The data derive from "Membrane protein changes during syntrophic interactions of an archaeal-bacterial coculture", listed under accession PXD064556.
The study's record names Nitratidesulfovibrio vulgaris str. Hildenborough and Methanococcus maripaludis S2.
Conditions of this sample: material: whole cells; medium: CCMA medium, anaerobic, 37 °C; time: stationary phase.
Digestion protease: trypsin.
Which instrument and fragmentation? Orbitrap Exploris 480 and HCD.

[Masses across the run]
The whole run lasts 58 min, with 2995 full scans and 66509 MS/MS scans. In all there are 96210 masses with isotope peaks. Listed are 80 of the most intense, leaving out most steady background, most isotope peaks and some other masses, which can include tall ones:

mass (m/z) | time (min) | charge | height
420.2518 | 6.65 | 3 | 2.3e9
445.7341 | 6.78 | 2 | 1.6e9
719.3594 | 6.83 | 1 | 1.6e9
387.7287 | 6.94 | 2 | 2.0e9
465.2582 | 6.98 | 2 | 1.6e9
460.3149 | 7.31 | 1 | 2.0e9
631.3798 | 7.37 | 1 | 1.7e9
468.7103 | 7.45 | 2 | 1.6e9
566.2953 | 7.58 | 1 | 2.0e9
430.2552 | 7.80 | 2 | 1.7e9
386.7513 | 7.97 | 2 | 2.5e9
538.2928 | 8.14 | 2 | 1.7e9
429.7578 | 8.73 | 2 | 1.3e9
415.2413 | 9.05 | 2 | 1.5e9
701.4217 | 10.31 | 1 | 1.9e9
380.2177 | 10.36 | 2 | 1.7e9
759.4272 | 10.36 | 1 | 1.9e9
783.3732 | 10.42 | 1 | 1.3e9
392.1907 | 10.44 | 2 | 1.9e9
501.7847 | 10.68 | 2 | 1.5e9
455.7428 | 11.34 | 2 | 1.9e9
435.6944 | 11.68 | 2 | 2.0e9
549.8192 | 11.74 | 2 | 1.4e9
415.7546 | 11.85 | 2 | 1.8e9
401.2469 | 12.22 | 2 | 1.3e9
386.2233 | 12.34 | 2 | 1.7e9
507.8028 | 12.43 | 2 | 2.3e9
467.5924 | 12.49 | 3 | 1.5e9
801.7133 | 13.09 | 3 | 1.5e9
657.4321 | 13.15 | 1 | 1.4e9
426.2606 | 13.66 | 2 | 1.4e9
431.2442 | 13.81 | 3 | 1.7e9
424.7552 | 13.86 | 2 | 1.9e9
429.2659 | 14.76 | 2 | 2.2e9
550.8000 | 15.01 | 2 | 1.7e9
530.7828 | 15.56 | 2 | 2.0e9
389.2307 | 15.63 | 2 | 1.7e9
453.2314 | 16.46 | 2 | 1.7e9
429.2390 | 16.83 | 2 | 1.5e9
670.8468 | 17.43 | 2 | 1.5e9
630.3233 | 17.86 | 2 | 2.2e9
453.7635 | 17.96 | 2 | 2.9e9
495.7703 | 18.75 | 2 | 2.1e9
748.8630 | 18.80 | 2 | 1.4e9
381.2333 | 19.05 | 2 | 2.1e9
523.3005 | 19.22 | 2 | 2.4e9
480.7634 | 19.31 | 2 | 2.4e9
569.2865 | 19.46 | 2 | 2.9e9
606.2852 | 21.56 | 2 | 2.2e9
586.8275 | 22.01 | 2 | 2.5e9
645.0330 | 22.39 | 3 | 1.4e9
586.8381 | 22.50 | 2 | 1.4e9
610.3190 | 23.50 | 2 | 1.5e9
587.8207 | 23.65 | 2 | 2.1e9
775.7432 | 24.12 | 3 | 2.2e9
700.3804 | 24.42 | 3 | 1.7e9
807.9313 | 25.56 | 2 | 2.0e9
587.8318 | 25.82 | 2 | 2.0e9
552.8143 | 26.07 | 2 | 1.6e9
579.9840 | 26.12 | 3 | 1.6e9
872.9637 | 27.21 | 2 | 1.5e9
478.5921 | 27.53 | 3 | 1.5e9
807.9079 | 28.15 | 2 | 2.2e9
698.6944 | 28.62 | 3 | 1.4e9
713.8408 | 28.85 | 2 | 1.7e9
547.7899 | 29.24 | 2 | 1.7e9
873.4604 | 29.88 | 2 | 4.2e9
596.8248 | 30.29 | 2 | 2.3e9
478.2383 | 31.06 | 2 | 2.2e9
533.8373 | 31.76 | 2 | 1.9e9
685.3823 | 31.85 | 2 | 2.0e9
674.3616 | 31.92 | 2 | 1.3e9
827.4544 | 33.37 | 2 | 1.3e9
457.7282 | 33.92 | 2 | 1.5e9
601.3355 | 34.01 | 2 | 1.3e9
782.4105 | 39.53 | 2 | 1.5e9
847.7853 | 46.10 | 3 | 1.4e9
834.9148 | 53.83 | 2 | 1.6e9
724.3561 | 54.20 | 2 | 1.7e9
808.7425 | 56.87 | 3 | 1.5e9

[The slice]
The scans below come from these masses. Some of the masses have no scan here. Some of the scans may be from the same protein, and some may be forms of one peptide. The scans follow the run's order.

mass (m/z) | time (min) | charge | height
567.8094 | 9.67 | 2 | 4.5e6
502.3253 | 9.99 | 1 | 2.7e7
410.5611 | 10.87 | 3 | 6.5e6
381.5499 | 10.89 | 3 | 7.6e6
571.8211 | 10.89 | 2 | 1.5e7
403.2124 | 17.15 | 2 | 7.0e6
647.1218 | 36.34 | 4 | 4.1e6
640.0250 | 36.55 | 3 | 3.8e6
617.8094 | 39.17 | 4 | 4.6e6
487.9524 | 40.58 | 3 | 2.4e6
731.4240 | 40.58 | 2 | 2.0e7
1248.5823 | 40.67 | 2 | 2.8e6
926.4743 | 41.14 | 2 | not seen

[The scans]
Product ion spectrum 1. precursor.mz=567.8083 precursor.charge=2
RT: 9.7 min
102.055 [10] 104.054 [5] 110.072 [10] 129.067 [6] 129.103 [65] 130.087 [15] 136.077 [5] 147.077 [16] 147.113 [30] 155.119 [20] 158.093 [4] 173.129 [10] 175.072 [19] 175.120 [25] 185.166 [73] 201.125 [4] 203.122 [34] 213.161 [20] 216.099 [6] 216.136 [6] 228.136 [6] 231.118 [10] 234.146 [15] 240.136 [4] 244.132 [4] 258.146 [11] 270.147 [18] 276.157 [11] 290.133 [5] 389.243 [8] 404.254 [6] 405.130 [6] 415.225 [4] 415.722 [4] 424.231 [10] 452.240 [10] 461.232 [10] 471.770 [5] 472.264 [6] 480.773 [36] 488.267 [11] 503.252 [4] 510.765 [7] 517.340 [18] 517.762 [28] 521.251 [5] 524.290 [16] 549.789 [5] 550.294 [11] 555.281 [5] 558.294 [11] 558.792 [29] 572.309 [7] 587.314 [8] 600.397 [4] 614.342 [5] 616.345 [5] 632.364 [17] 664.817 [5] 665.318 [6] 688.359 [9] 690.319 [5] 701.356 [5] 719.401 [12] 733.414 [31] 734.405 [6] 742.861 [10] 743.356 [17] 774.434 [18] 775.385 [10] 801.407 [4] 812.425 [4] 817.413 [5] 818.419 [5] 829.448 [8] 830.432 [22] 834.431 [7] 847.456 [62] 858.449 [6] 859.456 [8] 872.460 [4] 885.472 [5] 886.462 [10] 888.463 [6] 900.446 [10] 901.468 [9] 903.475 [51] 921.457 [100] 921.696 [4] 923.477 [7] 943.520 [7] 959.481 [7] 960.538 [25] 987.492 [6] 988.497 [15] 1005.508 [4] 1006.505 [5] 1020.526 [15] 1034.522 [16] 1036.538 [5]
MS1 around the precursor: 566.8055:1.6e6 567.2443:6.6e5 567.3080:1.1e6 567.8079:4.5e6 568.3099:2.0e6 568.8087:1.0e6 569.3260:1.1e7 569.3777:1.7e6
Assignments: y(1) at 147.113; y(2) at 276.157; y(3) at 389.243; y(4) at 517.340; y(5) at 632.364; y(6) at 733.414; y(7) at 847.456; y(7)++ at 424.231; y(8) at 960.538; y(8)++ at 480.773; y(9)++ at 524.290; b(2) at 175.072; b(5) at 503.252; b(8) at 859.456; b(9) at 988.497; y(1)-H2O at 129.103; y(1)-NH3 at 130.087; y(2)-H2O at 258.146; y(7)-H2O at 829.448; y(7)-NH3 at 830.432; y(7)-H2O++ at 415.225; y(7)-NH3++ at 415.722; y(8)-NH3 at 943.520; y(8)-H2O++ at 471.770; y(8)-NH3++ at 472.264; b(3)-H2O at 270.147; a(2) at 147.077; immonium E at 102.055
Match: SSLNTDKIEK
Match confidence: 99%
Protein: Uncharacterized protein (MMP0991, Q6LYK0, Methanococcus maripaludis)

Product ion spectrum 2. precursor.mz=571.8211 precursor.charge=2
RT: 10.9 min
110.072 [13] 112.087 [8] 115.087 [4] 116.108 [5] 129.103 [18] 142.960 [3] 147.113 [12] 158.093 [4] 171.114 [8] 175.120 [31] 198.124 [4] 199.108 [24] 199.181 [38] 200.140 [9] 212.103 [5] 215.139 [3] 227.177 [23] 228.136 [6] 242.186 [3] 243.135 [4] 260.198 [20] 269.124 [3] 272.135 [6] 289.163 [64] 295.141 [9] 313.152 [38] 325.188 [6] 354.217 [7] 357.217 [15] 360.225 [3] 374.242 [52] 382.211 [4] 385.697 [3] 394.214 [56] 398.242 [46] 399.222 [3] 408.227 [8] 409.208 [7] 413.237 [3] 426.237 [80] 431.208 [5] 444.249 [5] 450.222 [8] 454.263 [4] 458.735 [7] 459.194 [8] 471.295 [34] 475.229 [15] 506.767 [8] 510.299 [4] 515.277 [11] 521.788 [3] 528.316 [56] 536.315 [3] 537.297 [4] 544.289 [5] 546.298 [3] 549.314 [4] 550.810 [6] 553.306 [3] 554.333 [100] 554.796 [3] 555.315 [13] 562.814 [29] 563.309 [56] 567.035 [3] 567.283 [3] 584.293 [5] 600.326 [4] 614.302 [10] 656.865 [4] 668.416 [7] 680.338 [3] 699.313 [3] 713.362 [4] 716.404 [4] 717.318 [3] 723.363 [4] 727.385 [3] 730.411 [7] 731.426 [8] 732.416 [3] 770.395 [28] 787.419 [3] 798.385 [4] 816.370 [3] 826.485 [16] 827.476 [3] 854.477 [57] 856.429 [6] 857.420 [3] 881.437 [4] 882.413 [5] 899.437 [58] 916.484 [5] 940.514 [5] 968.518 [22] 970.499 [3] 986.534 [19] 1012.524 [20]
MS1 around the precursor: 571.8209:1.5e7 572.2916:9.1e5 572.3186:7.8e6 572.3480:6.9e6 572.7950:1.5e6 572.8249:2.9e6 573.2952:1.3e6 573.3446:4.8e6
Assignments: y(1) at 175.120; y(2) at 289.163; y(4) at 475.229; y(7) at 787.419; y(7)++ at 394.214; y(8)++ at 458.735; y(9)++ at 515.277; b(2) at 227.177; b(4) at 413.237; b(6) at 668.416; b(8) at 854.477; b(9) at 968.518; y(1)-NH3 at 158.093; y(2)-NH3 at 272.135; y(5)-NH3 at 614.302; y(7)-NH3 at 770.395; y(7)-NH3++ at 385.697; y(8)-NH3 at 899.437; y(8)-NH3++ at 450.222; y(9)-NH3 at 1012.524; y(9)-NH3++ at 506.767; b(7)-H2O++ at 354.217; a(2) at 199.181; a(8) at 826.485; p-H2O++ at 562.814; p-NH3++ at 563.309; int. LE-CO at 215.139; int. LE at 243.135; int. LEGV at 399.222; immonium R-NH3 at 112.087
Match: ILEGVRGENR
Match confidence: 99%
Protein: acetate--CoA ligase (ADP-forming) (acd, Q6M0L7, Methanococcus maripaludis)

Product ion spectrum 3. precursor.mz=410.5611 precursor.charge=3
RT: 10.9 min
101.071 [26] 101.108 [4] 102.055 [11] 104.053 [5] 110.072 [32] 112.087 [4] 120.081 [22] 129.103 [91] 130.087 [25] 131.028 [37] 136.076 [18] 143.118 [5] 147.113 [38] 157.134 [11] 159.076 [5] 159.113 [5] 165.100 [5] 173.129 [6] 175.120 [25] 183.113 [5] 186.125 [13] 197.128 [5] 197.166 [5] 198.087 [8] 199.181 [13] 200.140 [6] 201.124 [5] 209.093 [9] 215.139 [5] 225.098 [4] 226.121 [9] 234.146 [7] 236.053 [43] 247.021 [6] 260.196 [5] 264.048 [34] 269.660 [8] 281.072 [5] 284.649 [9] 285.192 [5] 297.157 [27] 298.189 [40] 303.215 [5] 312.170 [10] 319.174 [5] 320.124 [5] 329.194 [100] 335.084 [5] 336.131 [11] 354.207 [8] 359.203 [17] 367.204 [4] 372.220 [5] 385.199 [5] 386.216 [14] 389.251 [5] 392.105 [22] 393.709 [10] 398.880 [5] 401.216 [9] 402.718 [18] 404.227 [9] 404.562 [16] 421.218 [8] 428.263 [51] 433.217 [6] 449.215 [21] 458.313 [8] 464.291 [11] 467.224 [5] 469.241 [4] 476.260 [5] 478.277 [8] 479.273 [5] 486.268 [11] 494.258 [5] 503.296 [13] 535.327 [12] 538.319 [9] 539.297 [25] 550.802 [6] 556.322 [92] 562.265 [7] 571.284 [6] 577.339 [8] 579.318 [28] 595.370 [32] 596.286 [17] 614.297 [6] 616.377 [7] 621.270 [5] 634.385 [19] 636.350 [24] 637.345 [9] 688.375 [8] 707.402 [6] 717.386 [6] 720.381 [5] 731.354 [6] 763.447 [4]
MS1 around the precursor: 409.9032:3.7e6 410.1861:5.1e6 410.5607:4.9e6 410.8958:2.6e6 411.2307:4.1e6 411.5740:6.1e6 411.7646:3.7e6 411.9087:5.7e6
Assignments: y(1) at 147.113; y(3) at 389.251; y(4) at 503.296; y(5) at 616.377; y(6) at 763.447; b(4) at 467.224; b(5) at 614.297; b(7)++ at 421.218; y(1)-H2O at 129.103; y(1)-NH3 at 130.087; y(3)-NH3 at 372.220; y(4)-NH3 at 486.268; b(3)-H2O at 336.131; b(4)-H2O at 449.215; b(5)-H2O at 596.286; a(1) at 102.055; p-H2O+++ at 404.562; immonium K at 101.108; immonium H at 110.072; immonium F at 120.081
Match: ESHLFLNNKK
Match confidence: 99%
Protein: Uncharacterized protein (MMP0991, Q6LYK0, Methanococcus maripaludis)

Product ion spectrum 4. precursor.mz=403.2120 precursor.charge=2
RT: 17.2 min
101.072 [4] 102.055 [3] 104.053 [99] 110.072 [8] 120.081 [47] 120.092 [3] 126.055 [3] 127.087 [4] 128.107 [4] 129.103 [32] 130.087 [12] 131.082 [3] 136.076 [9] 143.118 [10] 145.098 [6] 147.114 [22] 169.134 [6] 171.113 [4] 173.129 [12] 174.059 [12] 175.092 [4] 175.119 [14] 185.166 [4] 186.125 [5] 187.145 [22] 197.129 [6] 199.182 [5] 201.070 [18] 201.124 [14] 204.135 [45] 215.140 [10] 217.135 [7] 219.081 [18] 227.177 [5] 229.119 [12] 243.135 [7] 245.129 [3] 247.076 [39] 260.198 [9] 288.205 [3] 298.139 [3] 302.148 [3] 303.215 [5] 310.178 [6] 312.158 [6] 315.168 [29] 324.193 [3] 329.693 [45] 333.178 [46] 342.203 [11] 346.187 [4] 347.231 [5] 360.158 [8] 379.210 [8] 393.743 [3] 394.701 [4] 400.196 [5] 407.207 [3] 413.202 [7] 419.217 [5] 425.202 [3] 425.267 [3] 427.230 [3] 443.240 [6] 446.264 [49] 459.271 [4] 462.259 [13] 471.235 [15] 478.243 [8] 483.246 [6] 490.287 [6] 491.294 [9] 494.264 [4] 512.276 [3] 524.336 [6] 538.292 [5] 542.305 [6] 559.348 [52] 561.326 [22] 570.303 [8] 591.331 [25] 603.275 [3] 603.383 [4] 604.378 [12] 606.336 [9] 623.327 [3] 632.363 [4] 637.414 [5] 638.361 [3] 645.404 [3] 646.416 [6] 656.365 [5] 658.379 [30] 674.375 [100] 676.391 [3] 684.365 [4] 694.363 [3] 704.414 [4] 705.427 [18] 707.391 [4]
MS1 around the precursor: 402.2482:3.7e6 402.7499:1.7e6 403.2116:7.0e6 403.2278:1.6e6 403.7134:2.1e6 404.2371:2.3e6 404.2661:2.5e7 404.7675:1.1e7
Assignments: y(1) at 147.114; y(2) at 204.135; y(3) at 333.178; y(4) at 446.264; y(5) at 559.348; y(6) at 674.375; b(2) at 247.076; b(3) at 360.158; y(1)-H2O at 129.103; y(1)-NH3 at 130.087; y(2)-H2O at 186.125; y(3)-H2O at 315.168; y(6)-H2O at 656.365; a(2) at 219.081; p-NH3++ at 394.701; int. II-CO at 199.182; int. DI-CO at 201.124; int. II at 227.177; int. DI at 229.119; int. IE at 243.135; int. DII at 342.203; immonium E at 102.055; immonium M at 104.053
Match: MDIIEGK
Match confidence: 99%
Protein: Uncharacterized protein (MMP0991, Q6LYK0, Methanococcus maripaludis)
Probably co-isolated: TIIATMR (2+), giving y(1) at 175.119; b(2) at 215.140; y(3) at 407.207; y(4) at 478.243; y(5) at 591.331; y(6) at 704.414

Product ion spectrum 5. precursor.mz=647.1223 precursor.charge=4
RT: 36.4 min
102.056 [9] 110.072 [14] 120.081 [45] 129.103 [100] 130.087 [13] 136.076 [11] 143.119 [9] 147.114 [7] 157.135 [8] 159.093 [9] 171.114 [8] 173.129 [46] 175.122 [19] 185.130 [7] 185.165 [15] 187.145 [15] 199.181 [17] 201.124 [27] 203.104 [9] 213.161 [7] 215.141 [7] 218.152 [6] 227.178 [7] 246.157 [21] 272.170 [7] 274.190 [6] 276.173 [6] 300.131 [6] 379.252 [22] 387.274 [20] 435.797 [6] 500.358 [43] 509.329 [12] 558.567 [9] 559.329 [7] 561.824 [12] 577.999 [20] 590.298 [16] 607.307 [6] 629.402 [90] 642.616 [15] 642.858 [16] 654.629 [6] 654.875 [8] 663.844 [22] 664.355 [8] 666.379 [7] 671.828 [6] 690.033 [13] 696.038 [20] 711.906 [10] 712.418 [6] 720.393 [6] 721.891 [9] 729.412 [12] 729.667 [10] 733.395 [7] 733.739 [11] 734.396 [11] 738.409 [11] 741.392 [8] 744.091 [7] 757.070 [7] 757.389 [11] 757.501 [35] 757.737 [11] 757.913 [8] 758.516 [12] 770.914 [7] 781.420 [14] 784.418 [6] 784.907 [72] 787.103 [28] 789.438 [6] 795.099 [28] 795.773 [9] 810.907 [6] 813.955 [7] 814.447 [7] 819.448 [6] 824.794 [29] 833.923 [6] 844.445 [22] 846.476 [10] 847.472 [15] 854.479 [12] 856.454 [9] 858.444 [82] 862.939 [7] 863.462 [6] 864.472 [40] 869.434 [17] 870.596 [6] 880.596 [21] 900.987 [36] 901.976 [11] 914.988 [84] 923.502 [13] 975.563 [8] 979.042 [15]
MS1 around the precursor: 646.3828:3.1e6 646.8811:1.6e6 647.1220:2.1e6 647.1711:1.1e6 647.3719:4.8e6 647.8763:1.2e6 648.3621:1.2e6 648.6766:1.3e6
Against scan 2, this peptide measures about 1442.83 Da heavier. The peaks in common include that scan's b(2), b(8) and y(1).
Assignments: y(1) at 175.122; y(2) at 274.190; y(3) at 387.274; y(4) at 500.358; y(5) at 629.402; y(6) at 757.501; y(6)++ at 379.252; y(7) at 870.596; y(7)++ at 435.797; y(8)++ at 509.329; y(14)+++ at 577.999; y(19)+++ at 744.091; y(20)+++ at 787.103; y(21)+++ at 824.794; b(2) at 227.178; b(8) at 854.479; b(12)++ at 663.844; b(13)++ at 720.393; b(14)++ at 784.907; b(15)++ at 858.444; b(16)++ at 914.988; b(17)++ at 979.042; b(18)+++ at 696.038; b(19)+++ at 733.739; a(2) at 199.181; p-H2O++++ at 642.616; p-NH3++++ at 642.858; int. IV-CO at 185.165; int. IV at 213.161; immonium E at 102.056; immonium F at 120.081
Match: ILEGVRGENRSDIEFLKELIVR
Match confidence: 99%
Protein: acetate--CoA ligase (ADP-forming) (acd, Q6M0L7, Methanococcus maripaludis)

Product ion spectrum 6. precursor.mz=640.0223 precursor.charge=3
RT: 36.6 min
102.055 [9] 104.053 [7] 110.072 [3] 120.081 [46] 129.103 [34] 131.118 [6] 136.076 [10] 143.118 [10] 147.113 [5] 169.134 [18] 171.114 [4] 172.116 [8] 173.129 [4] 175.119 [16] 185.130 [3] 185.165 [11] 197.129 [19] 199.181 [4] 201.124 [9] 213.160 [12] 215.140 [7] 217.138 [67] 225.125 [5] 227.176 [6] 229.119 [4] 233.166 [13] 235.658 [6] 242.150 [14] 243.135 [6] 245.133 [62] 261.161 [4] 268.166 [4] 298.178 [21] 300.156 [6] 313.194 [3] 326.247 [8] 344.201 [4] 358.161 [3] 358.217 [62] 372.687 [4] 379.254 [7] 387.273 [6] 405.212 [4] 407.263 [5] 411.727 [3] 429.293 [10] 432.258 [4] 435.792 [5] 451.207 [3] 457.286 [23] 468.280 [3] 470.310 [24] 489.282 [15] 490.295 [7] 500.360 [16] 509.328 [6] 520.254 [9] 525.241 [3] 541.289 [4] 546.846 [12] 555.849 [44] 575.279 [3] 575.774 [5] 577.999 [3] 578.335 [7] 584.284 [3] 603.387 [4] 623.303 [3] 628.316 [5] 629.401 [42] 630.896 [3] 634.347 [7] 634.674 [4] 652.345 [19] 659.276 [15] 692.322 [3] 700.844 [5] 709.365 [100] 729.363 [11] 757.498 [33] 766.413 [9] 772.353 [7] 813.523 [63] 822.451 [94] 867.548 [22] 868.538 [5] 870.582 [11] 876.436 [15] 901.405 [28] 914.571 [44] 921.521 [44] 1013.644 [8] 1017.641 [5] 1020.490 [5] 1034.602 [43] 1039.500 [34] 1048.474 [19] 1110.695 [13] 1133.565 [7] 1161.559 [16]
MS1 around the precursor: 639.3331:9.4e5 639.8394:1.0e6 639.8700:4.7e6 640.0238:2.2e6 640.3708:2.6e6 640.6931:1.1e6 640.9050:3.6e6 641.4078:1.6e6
Compared with scan 5, this peptide measures about 667.42 Da lighter. Recurring here: scan 5's y(4), y(5), y(6), y(6)++, y(7), y(7)++, y(8)++ and y(14)+++. Moved by the same mass, divided by the ion's charge: that scan's b(14)++ to 451.207 (b(8)++ here).
Assignments: y(1) at 175.119; y(3) at 387.273; y(4) at 500.360; y(5) at 629.401; y(6) at 757.498; y(6)++ at 379.254; y(7) at 870.582; y(7)++ at 435.792; y(8) at 1017.641; y(8)++ at 509.328; y(14)+++ at 577.999; b(6) at 659.276; b(7) at 772.353; b(8) at 901.405; b(8)++ at 451.207; b(9) at 1048.474; b(10) at 1161.559; b(12)-H2O++ at 700.844; a(10) at 1133.565; p-NH3+++ at 634.347; immonium E at 102.055; immonium F at 120.081
Match: GENRSDIEFLKELIVR
Match confidence: 99%
Protein: acetate--CoA ligase (ADP-forming) (acd, Q6M0L7, Methanococcus maripaludis)
Probably co-isolated: MILVIGYGSLGR (2+), giving b(2) at 245.133; b(3) at 358.217; y(4) at 432.258; b(4) at 457.286; y(5) at 489.282; y(6) at 652.345; y(7) at 709.365; y(8) at 822.451; y(9) at 921.521; y(10) at 1034.602

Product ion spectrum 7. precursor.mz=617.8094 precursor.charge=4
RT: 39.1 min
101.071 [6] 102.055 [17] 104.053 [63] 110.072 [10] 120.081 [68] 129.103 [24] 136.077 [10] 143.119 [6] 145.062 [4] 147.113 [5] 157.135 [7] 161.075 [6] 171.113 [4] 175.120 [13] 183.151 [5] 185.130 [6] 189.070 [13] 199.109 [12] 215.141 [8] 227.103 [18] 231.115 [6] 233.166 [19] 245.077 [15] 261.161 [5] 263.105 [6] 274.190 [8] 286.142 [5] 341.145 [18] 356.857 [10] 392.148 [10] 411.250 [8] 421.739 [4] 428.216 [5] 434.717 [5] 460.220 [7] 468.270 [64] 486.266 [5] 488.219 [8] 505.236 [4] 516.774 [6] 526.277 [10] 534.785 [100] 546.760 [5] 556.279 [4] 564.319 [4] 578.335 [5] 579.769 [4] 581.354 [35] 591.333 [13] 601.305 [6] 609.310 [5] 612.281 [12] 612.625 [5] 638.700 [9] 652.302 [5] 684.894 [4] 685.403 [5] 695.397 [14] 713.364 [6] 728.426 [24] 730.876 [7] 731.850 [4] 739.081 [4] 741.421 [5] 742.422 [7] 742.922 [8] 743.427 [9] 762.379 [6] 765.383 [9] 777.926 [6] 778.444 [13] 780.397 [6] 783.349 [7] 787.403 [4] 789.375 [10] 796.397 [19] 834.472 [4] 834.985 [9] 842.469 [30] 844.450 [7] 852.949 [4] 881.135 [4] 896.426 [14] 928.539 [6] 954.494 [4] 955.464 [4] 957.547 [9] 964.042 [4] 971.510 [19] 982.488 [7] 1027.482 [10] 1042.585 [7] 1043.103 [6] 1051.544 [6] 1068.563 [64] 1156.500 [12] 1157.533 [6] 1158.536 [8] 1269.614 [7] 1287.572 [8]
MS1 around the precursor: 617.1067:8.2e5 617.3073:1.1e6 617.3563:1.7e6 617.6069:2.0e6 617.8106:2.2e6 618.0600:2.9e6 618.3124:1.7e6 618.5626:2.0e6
Assignments: y(1) at 175.120; y(2) at 274.190; y(3) at 411.250; y(4) at 468.270; y(5) at 581.354; y(6) at 728.426; y(7) at 842.469; y(7)++ at 421.739; y(8) at 971.510; y(8)++ at 486.266; y(9) at 1068.563; y(9)++ at 534.785; y(9)+++ at 356.857; y(10)++ at 591.333; y(12)++ at 713.364; b(2) at 189.070; b(7) at 783.349; b(8) at 896.426; b(10) at 1158.536; b(10)++ at 579.769; b(11) at 1287.572; b(20)+++ at 765.383; y(5)-NH3 at 564.319; y(8)-NH3 at 954.494; y(9)-NH3 at 1051.544; y(9)-NH3++ at 526.277; a(2) at 161.075; int. IG-CO at 143.119; int. GS at 145.062; int. IG at 171.113; int. PE-CO at 199.109; int. PE at 227.103; int. LF-CO at 233.166; int. DE at 245.077; int. LF at 261.161; int. FD at 263.105; int. FDE at 392.148; int. PENF at 488.219; int. ELFD at 505.236; int. PENFI at 601.305; immonium E at 102.055; immonium M at 104.053; immonium H at 110.072; immonium F at 120.081; immonium Y at 136.077
Match: MGSSYKELFDELPENFIGHVR
Match confidence: 99%
Protein: Uncharacterized protein (MMP0991, Q6LYK0, Methanococcus maripaludis)

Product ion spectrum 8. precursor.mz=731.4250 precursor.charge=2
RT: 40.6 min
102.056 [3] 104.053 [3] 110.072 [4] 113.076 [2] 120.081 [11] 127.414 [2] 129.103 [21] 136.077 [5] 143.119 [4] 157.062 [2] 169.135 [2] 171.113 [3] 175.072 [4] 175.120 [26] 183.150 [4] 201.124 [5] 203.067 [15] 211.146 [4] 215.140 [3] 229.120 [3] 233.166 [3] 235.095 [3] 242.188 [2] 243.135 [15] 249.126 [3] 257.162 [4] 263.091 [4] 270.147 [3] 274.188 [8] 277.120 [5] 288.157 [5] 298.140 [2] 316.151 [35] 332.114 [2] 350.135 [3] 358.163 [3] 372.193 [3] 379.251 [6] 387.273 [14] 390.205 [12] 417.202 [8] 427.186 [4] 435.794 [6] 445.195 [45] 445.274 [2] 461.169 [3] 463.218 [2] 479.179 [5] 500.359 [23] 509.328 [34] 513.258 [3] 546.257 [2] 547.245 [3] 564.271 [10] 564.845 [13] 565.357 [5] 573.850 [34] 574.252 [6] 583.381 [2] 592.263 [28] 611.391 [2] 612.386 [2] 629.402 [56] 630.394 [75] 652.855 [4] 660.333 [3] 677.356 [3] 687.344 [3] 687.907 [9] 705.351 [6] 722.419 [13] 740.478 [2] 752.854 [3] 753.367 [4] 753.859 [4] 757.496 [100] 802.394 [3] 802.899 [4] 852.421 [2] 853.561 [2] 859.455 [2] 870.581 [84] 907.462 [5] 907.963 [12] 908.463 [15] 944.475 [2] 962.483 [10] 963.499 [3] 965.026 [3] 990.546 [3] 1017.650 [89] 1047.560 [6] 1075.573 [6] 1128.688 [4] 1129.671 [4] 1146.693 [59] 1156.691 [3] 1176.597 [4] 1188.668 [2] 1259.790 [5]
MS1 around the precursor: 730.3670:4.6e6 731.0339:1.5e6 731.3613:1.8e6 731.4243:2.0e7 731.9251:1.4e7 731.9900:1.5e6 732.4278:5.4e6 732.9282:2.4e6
Relative to scan 6, the neutral mass is about 456.21 Da lighter. Shared peaks include scan 6's y(4), y(5), y(6), y(6)++, y(7), y(7)++, y(8) and y(8)++. Shifted by that mass: that scan's b(6) to 203.067 (b(2) here), b(7) to 316.151 (b(3) here), b(8) to 445.195 (b(4) here), b(9) to 592.263 (b(5) here), b(10) to 705.351 (b(6) here).
Assignments: y(1) at 175.120; y(2) at 274.188; y(3) at 387.273; y(4) at 500.359; y(5) at 629.402; y(6) at 757.496; y(6)++ at 379.251; y(7) at 870.581; y(7)++ at 435.794; y(8) at 1017.650; y(8)++ at 509.328; y(9) at 1146.693; y(9)++ at 573.850; y(10)++ at 630.394; y(11)++ at 687.907; b(2) at 203.067; b(3) at 316.151; b(4) at 445.195; b(5) at 592.263; b(6) at 705.351; b(8) at 962.483; b(9) at 1075.573; y(2)-NH3 at 257.162; y(5)-H2O at 611.391; y(7)-NH3 at 853.561; y(9)-H2O at 1128.688; y(9)-NH3 at 1129.671; y(9)-H2O++ at 564.845; b(3)-H2O at 298.140; b(4)-H2O at 427.186; b(5)-H2O at 574.252; b(6)-H2O at 687.344; b(8)-H2O at 944.475; a(2) at 175.072; a(3) at 288.157; a(4) at 417.202; a(5) at 564.271; a(6) at 677.356; p-H2O++ at 722.419; int. DI-CO at 201.124; int. IE-CO at 215.140; int. DI at 229.120; int. LK at 242.188; int. IE at 243.135; int. EF-CO at 249.126; int. EF at 277.120; int. DIE at 358.163; int. IEF-H2O at 372.193; int. IEF at 390.205; immonium E at 102.056; immonium F at 120.081
Match: SDIEFLKELIVR
Match confidence: 99%
Protein: acetate--CoA ligase (ADP-forming) (acd, Q6M0L7, Methanococcus maripaludis)

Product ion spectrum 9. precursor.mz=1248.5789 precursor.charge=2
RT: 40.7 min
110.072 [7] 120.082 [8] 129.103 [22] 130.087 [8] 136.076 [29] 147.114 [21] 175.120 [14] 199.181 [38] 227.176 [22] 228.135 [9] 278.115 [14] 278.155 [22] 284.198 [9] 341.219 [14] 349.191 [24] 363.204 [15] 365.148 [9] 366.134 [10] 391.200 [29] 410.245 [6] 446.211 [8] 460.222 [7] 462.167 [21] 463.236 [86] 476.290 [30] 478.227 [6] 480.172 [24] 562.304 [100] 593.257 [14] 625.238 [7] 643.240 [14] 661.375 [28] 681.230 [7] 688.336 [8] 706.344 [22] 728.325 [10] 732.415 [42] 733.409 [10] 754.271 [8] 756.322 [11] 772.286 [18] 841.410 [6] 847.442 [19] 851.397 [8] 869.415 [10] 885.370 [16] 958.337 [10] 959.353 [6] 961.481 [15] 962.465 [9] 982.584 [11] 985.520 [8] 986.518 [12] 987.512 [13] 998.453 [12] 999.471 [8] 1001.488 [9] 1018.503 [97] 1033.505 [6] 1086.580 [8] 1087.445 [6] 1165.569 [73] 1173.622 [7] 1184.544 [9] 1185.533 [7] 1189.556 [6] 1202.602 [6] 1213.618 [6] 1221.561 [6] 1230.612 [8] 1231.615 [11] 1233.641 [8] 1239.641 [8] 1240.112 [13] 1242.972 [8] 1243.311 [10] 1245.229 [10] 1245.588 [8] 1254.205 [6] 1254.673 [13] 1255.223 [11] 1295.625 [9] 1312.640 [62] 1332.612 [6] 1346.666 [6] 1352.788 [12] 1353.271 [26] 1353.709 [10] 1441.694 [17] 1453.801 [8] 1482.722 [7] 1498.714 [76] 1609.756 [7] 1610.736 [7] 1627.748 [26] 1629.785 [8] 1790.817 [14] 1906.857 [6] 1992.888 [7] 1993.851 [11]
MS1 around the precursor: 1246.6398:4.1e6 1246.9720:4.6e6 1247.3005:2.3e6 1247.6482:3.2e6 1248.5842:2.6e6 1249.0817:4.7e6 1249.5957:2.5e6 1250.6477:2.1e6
Assignments: y(1) at 147.114; y(2) at 278.155; y(3) at 349.191; y(4) at 463.236; y(5) at 562.304; y(6) at 661.375; y(7) at 732.415; y(8) at 847.442; y(9) at 961.481; y(10) at 1018.503; y(11) at 1165.569; y(12) at 1312.640; y(13) at 1441.694; y(14) at 1498.714; y(15) at 1627.748; y(16) at 1790.817; y(18) at 1992.888; b(2) at 227.176; b(3) at 284.198; b(4) at 341.219; b(7) at 706.344; b(8) at 869.415; b(9) at 998.453; y(1)-H2O at 129.103; y(1)-NH3 at 130.087; y(4)-NH3 at 446.211; y(10)-NH3 at 1001.488; y(12)-NH3 at 1295.625; y(15)-H2O at 1609.756; y(15)-NH3 at 1610.736; b(7)-H2O at 688.336; b(8)-H2O at 851.397; a(2) at 199.181; a(8) at 841.410; int. IGG at 228.135; int. GGY at 278.115; int. GGYS at 365.148; int. YSD at 366.134; int. IGGY at 391.200; immonium F at 120.082; immonium Y at 136.076
Match: IIGGYSDYEGEFFGNDAVVNAMK
Match confidence: 99%
Protein: Uncharacterized protein (MMP0991, Q6LYK0, Methanococcus maripaludis)

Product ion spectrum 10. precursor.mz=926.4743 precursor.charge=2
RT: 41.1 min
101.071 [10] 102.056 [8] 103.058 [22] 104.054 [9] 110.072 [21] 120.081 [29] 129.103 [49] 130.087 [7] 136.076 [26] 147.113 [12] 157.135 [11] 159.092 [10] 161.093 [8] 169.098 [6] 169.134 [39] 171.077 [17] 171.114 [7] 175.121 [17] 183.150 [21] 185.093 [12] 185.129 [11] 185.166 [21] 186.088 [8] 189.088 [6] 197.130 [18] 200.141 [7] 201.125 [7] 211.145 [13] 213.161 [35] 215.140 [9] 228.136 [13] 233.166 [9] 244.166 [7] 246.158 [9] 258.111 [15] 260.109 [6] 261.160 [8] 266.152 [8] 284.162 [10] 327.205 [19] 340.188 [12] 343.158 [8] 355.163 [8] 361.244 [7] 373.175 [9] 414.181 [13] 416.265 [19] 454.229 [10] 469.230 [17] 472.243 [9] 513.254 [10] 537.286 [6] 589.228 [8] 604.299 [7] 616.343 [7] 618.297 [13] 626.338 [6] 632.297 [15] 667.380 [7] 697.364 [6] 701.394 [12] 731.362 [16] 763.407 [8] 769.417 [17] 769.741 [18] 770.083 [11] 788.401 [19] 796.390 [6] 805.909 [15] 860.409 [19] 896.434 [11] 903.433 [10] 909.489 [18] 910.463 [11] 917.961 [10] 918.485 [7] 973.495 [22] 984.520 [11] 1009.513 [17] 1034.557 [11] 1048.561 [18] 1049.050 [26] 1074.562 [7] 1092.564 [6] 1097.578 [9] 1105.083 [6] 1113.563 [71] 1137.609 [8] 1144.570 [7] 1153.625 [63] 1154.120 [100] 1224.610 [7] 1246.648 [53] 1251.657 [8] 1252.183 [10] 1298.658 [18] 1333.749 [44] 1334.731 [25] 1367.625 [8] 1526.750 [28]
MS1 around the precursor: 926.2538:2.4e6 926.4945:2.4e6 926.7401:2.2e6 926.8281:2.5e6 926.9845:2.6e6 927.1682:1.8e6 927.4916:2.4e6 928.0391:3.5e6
Assignments: y(1) at 147.113; y(8) at 1009.513; y(9) at 1137.609; y(10) at 1251.657; y(10)++ at 626.338; y(1)-H2O at 129.103; y(1)-NH3 at 130.087; p-NH3++ at 917.961; immonium E at 102.056; immonium H at 110.072
Match: TGNKAENKTEHK(ac)STHK
Match confidence: 80%
Runners-up: anything else (prob. 20%)
Protein: a variant or close relative of Uncharacterized protein (MMP0991, Q6LYK0, Methanococcus maripaludis), if the peptide is right
Probably co-isolated: TSSPVPIEEYVELPVKGYEGLETIK (3+), giving b(2) at 189.088; y(3) at 361.244; b(4) at 373.175; b(5) at 472.243; y(12) at 1333.749

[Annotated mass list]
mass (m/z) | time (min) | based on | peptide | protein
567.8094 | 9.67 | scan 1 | SSLNTDKIEK | Uncharacterized protein (Q6LYK0)
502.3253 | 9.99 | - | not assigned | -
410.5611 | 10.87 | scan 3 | ESHLFLNNKK | Uncharacterized protein (Q6LYK0)
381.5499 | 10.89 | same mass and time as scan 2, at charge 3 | ILEGVRGENR | acd
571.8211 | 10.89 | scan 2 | ILEGVRGENR | acd
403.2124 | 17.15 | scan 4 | MDIIEGK | Uncharacterized protein (Q6LYK0)
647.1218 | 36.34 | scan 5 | ILEGVRGENRSDIEFLKELIVR | acd
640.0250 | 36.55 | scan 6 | GENRSDIEFLKELIVR | acd
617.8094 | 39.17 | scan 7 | MGSSYKELFDELPENFIGHVR | Uncharacterized protein (Q6LYK0)
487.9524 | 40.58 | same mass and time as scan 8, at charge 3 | SDIEFLKELIVR | acd
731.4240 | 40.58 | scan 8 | SDIEFLKELIVR | acd
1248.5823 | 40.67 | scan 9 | IIGGYSDYEGEFFGNDAVVNAMK | Uncharacterized protein (Q6LYK0)
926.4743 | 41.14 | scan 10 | TGNKAENKTEHK(ac)STHK (uncertain) | a variant or close relative of Uncharacterized protein (Q6LYK0), if the peptide is right

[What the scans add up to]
- Scans 1, 3, 4, 7 and 9: 5 peptides of Uncharacterized protein (MMP0991, Q6LYK0, Methanococcus maripaludis). These scans cover residues 1-7, 11-31, 42-74 and 488-497 of its 528 residues. Scan 10 may belong here too.
- Scans 2, 5, 6 and 8: 4 peptides of acetate--CoA ligase (ADP-forming) (acd, Q6M0L7, Methanococcus maripaludis). These scans cover residues 643-664 of its 702 residues.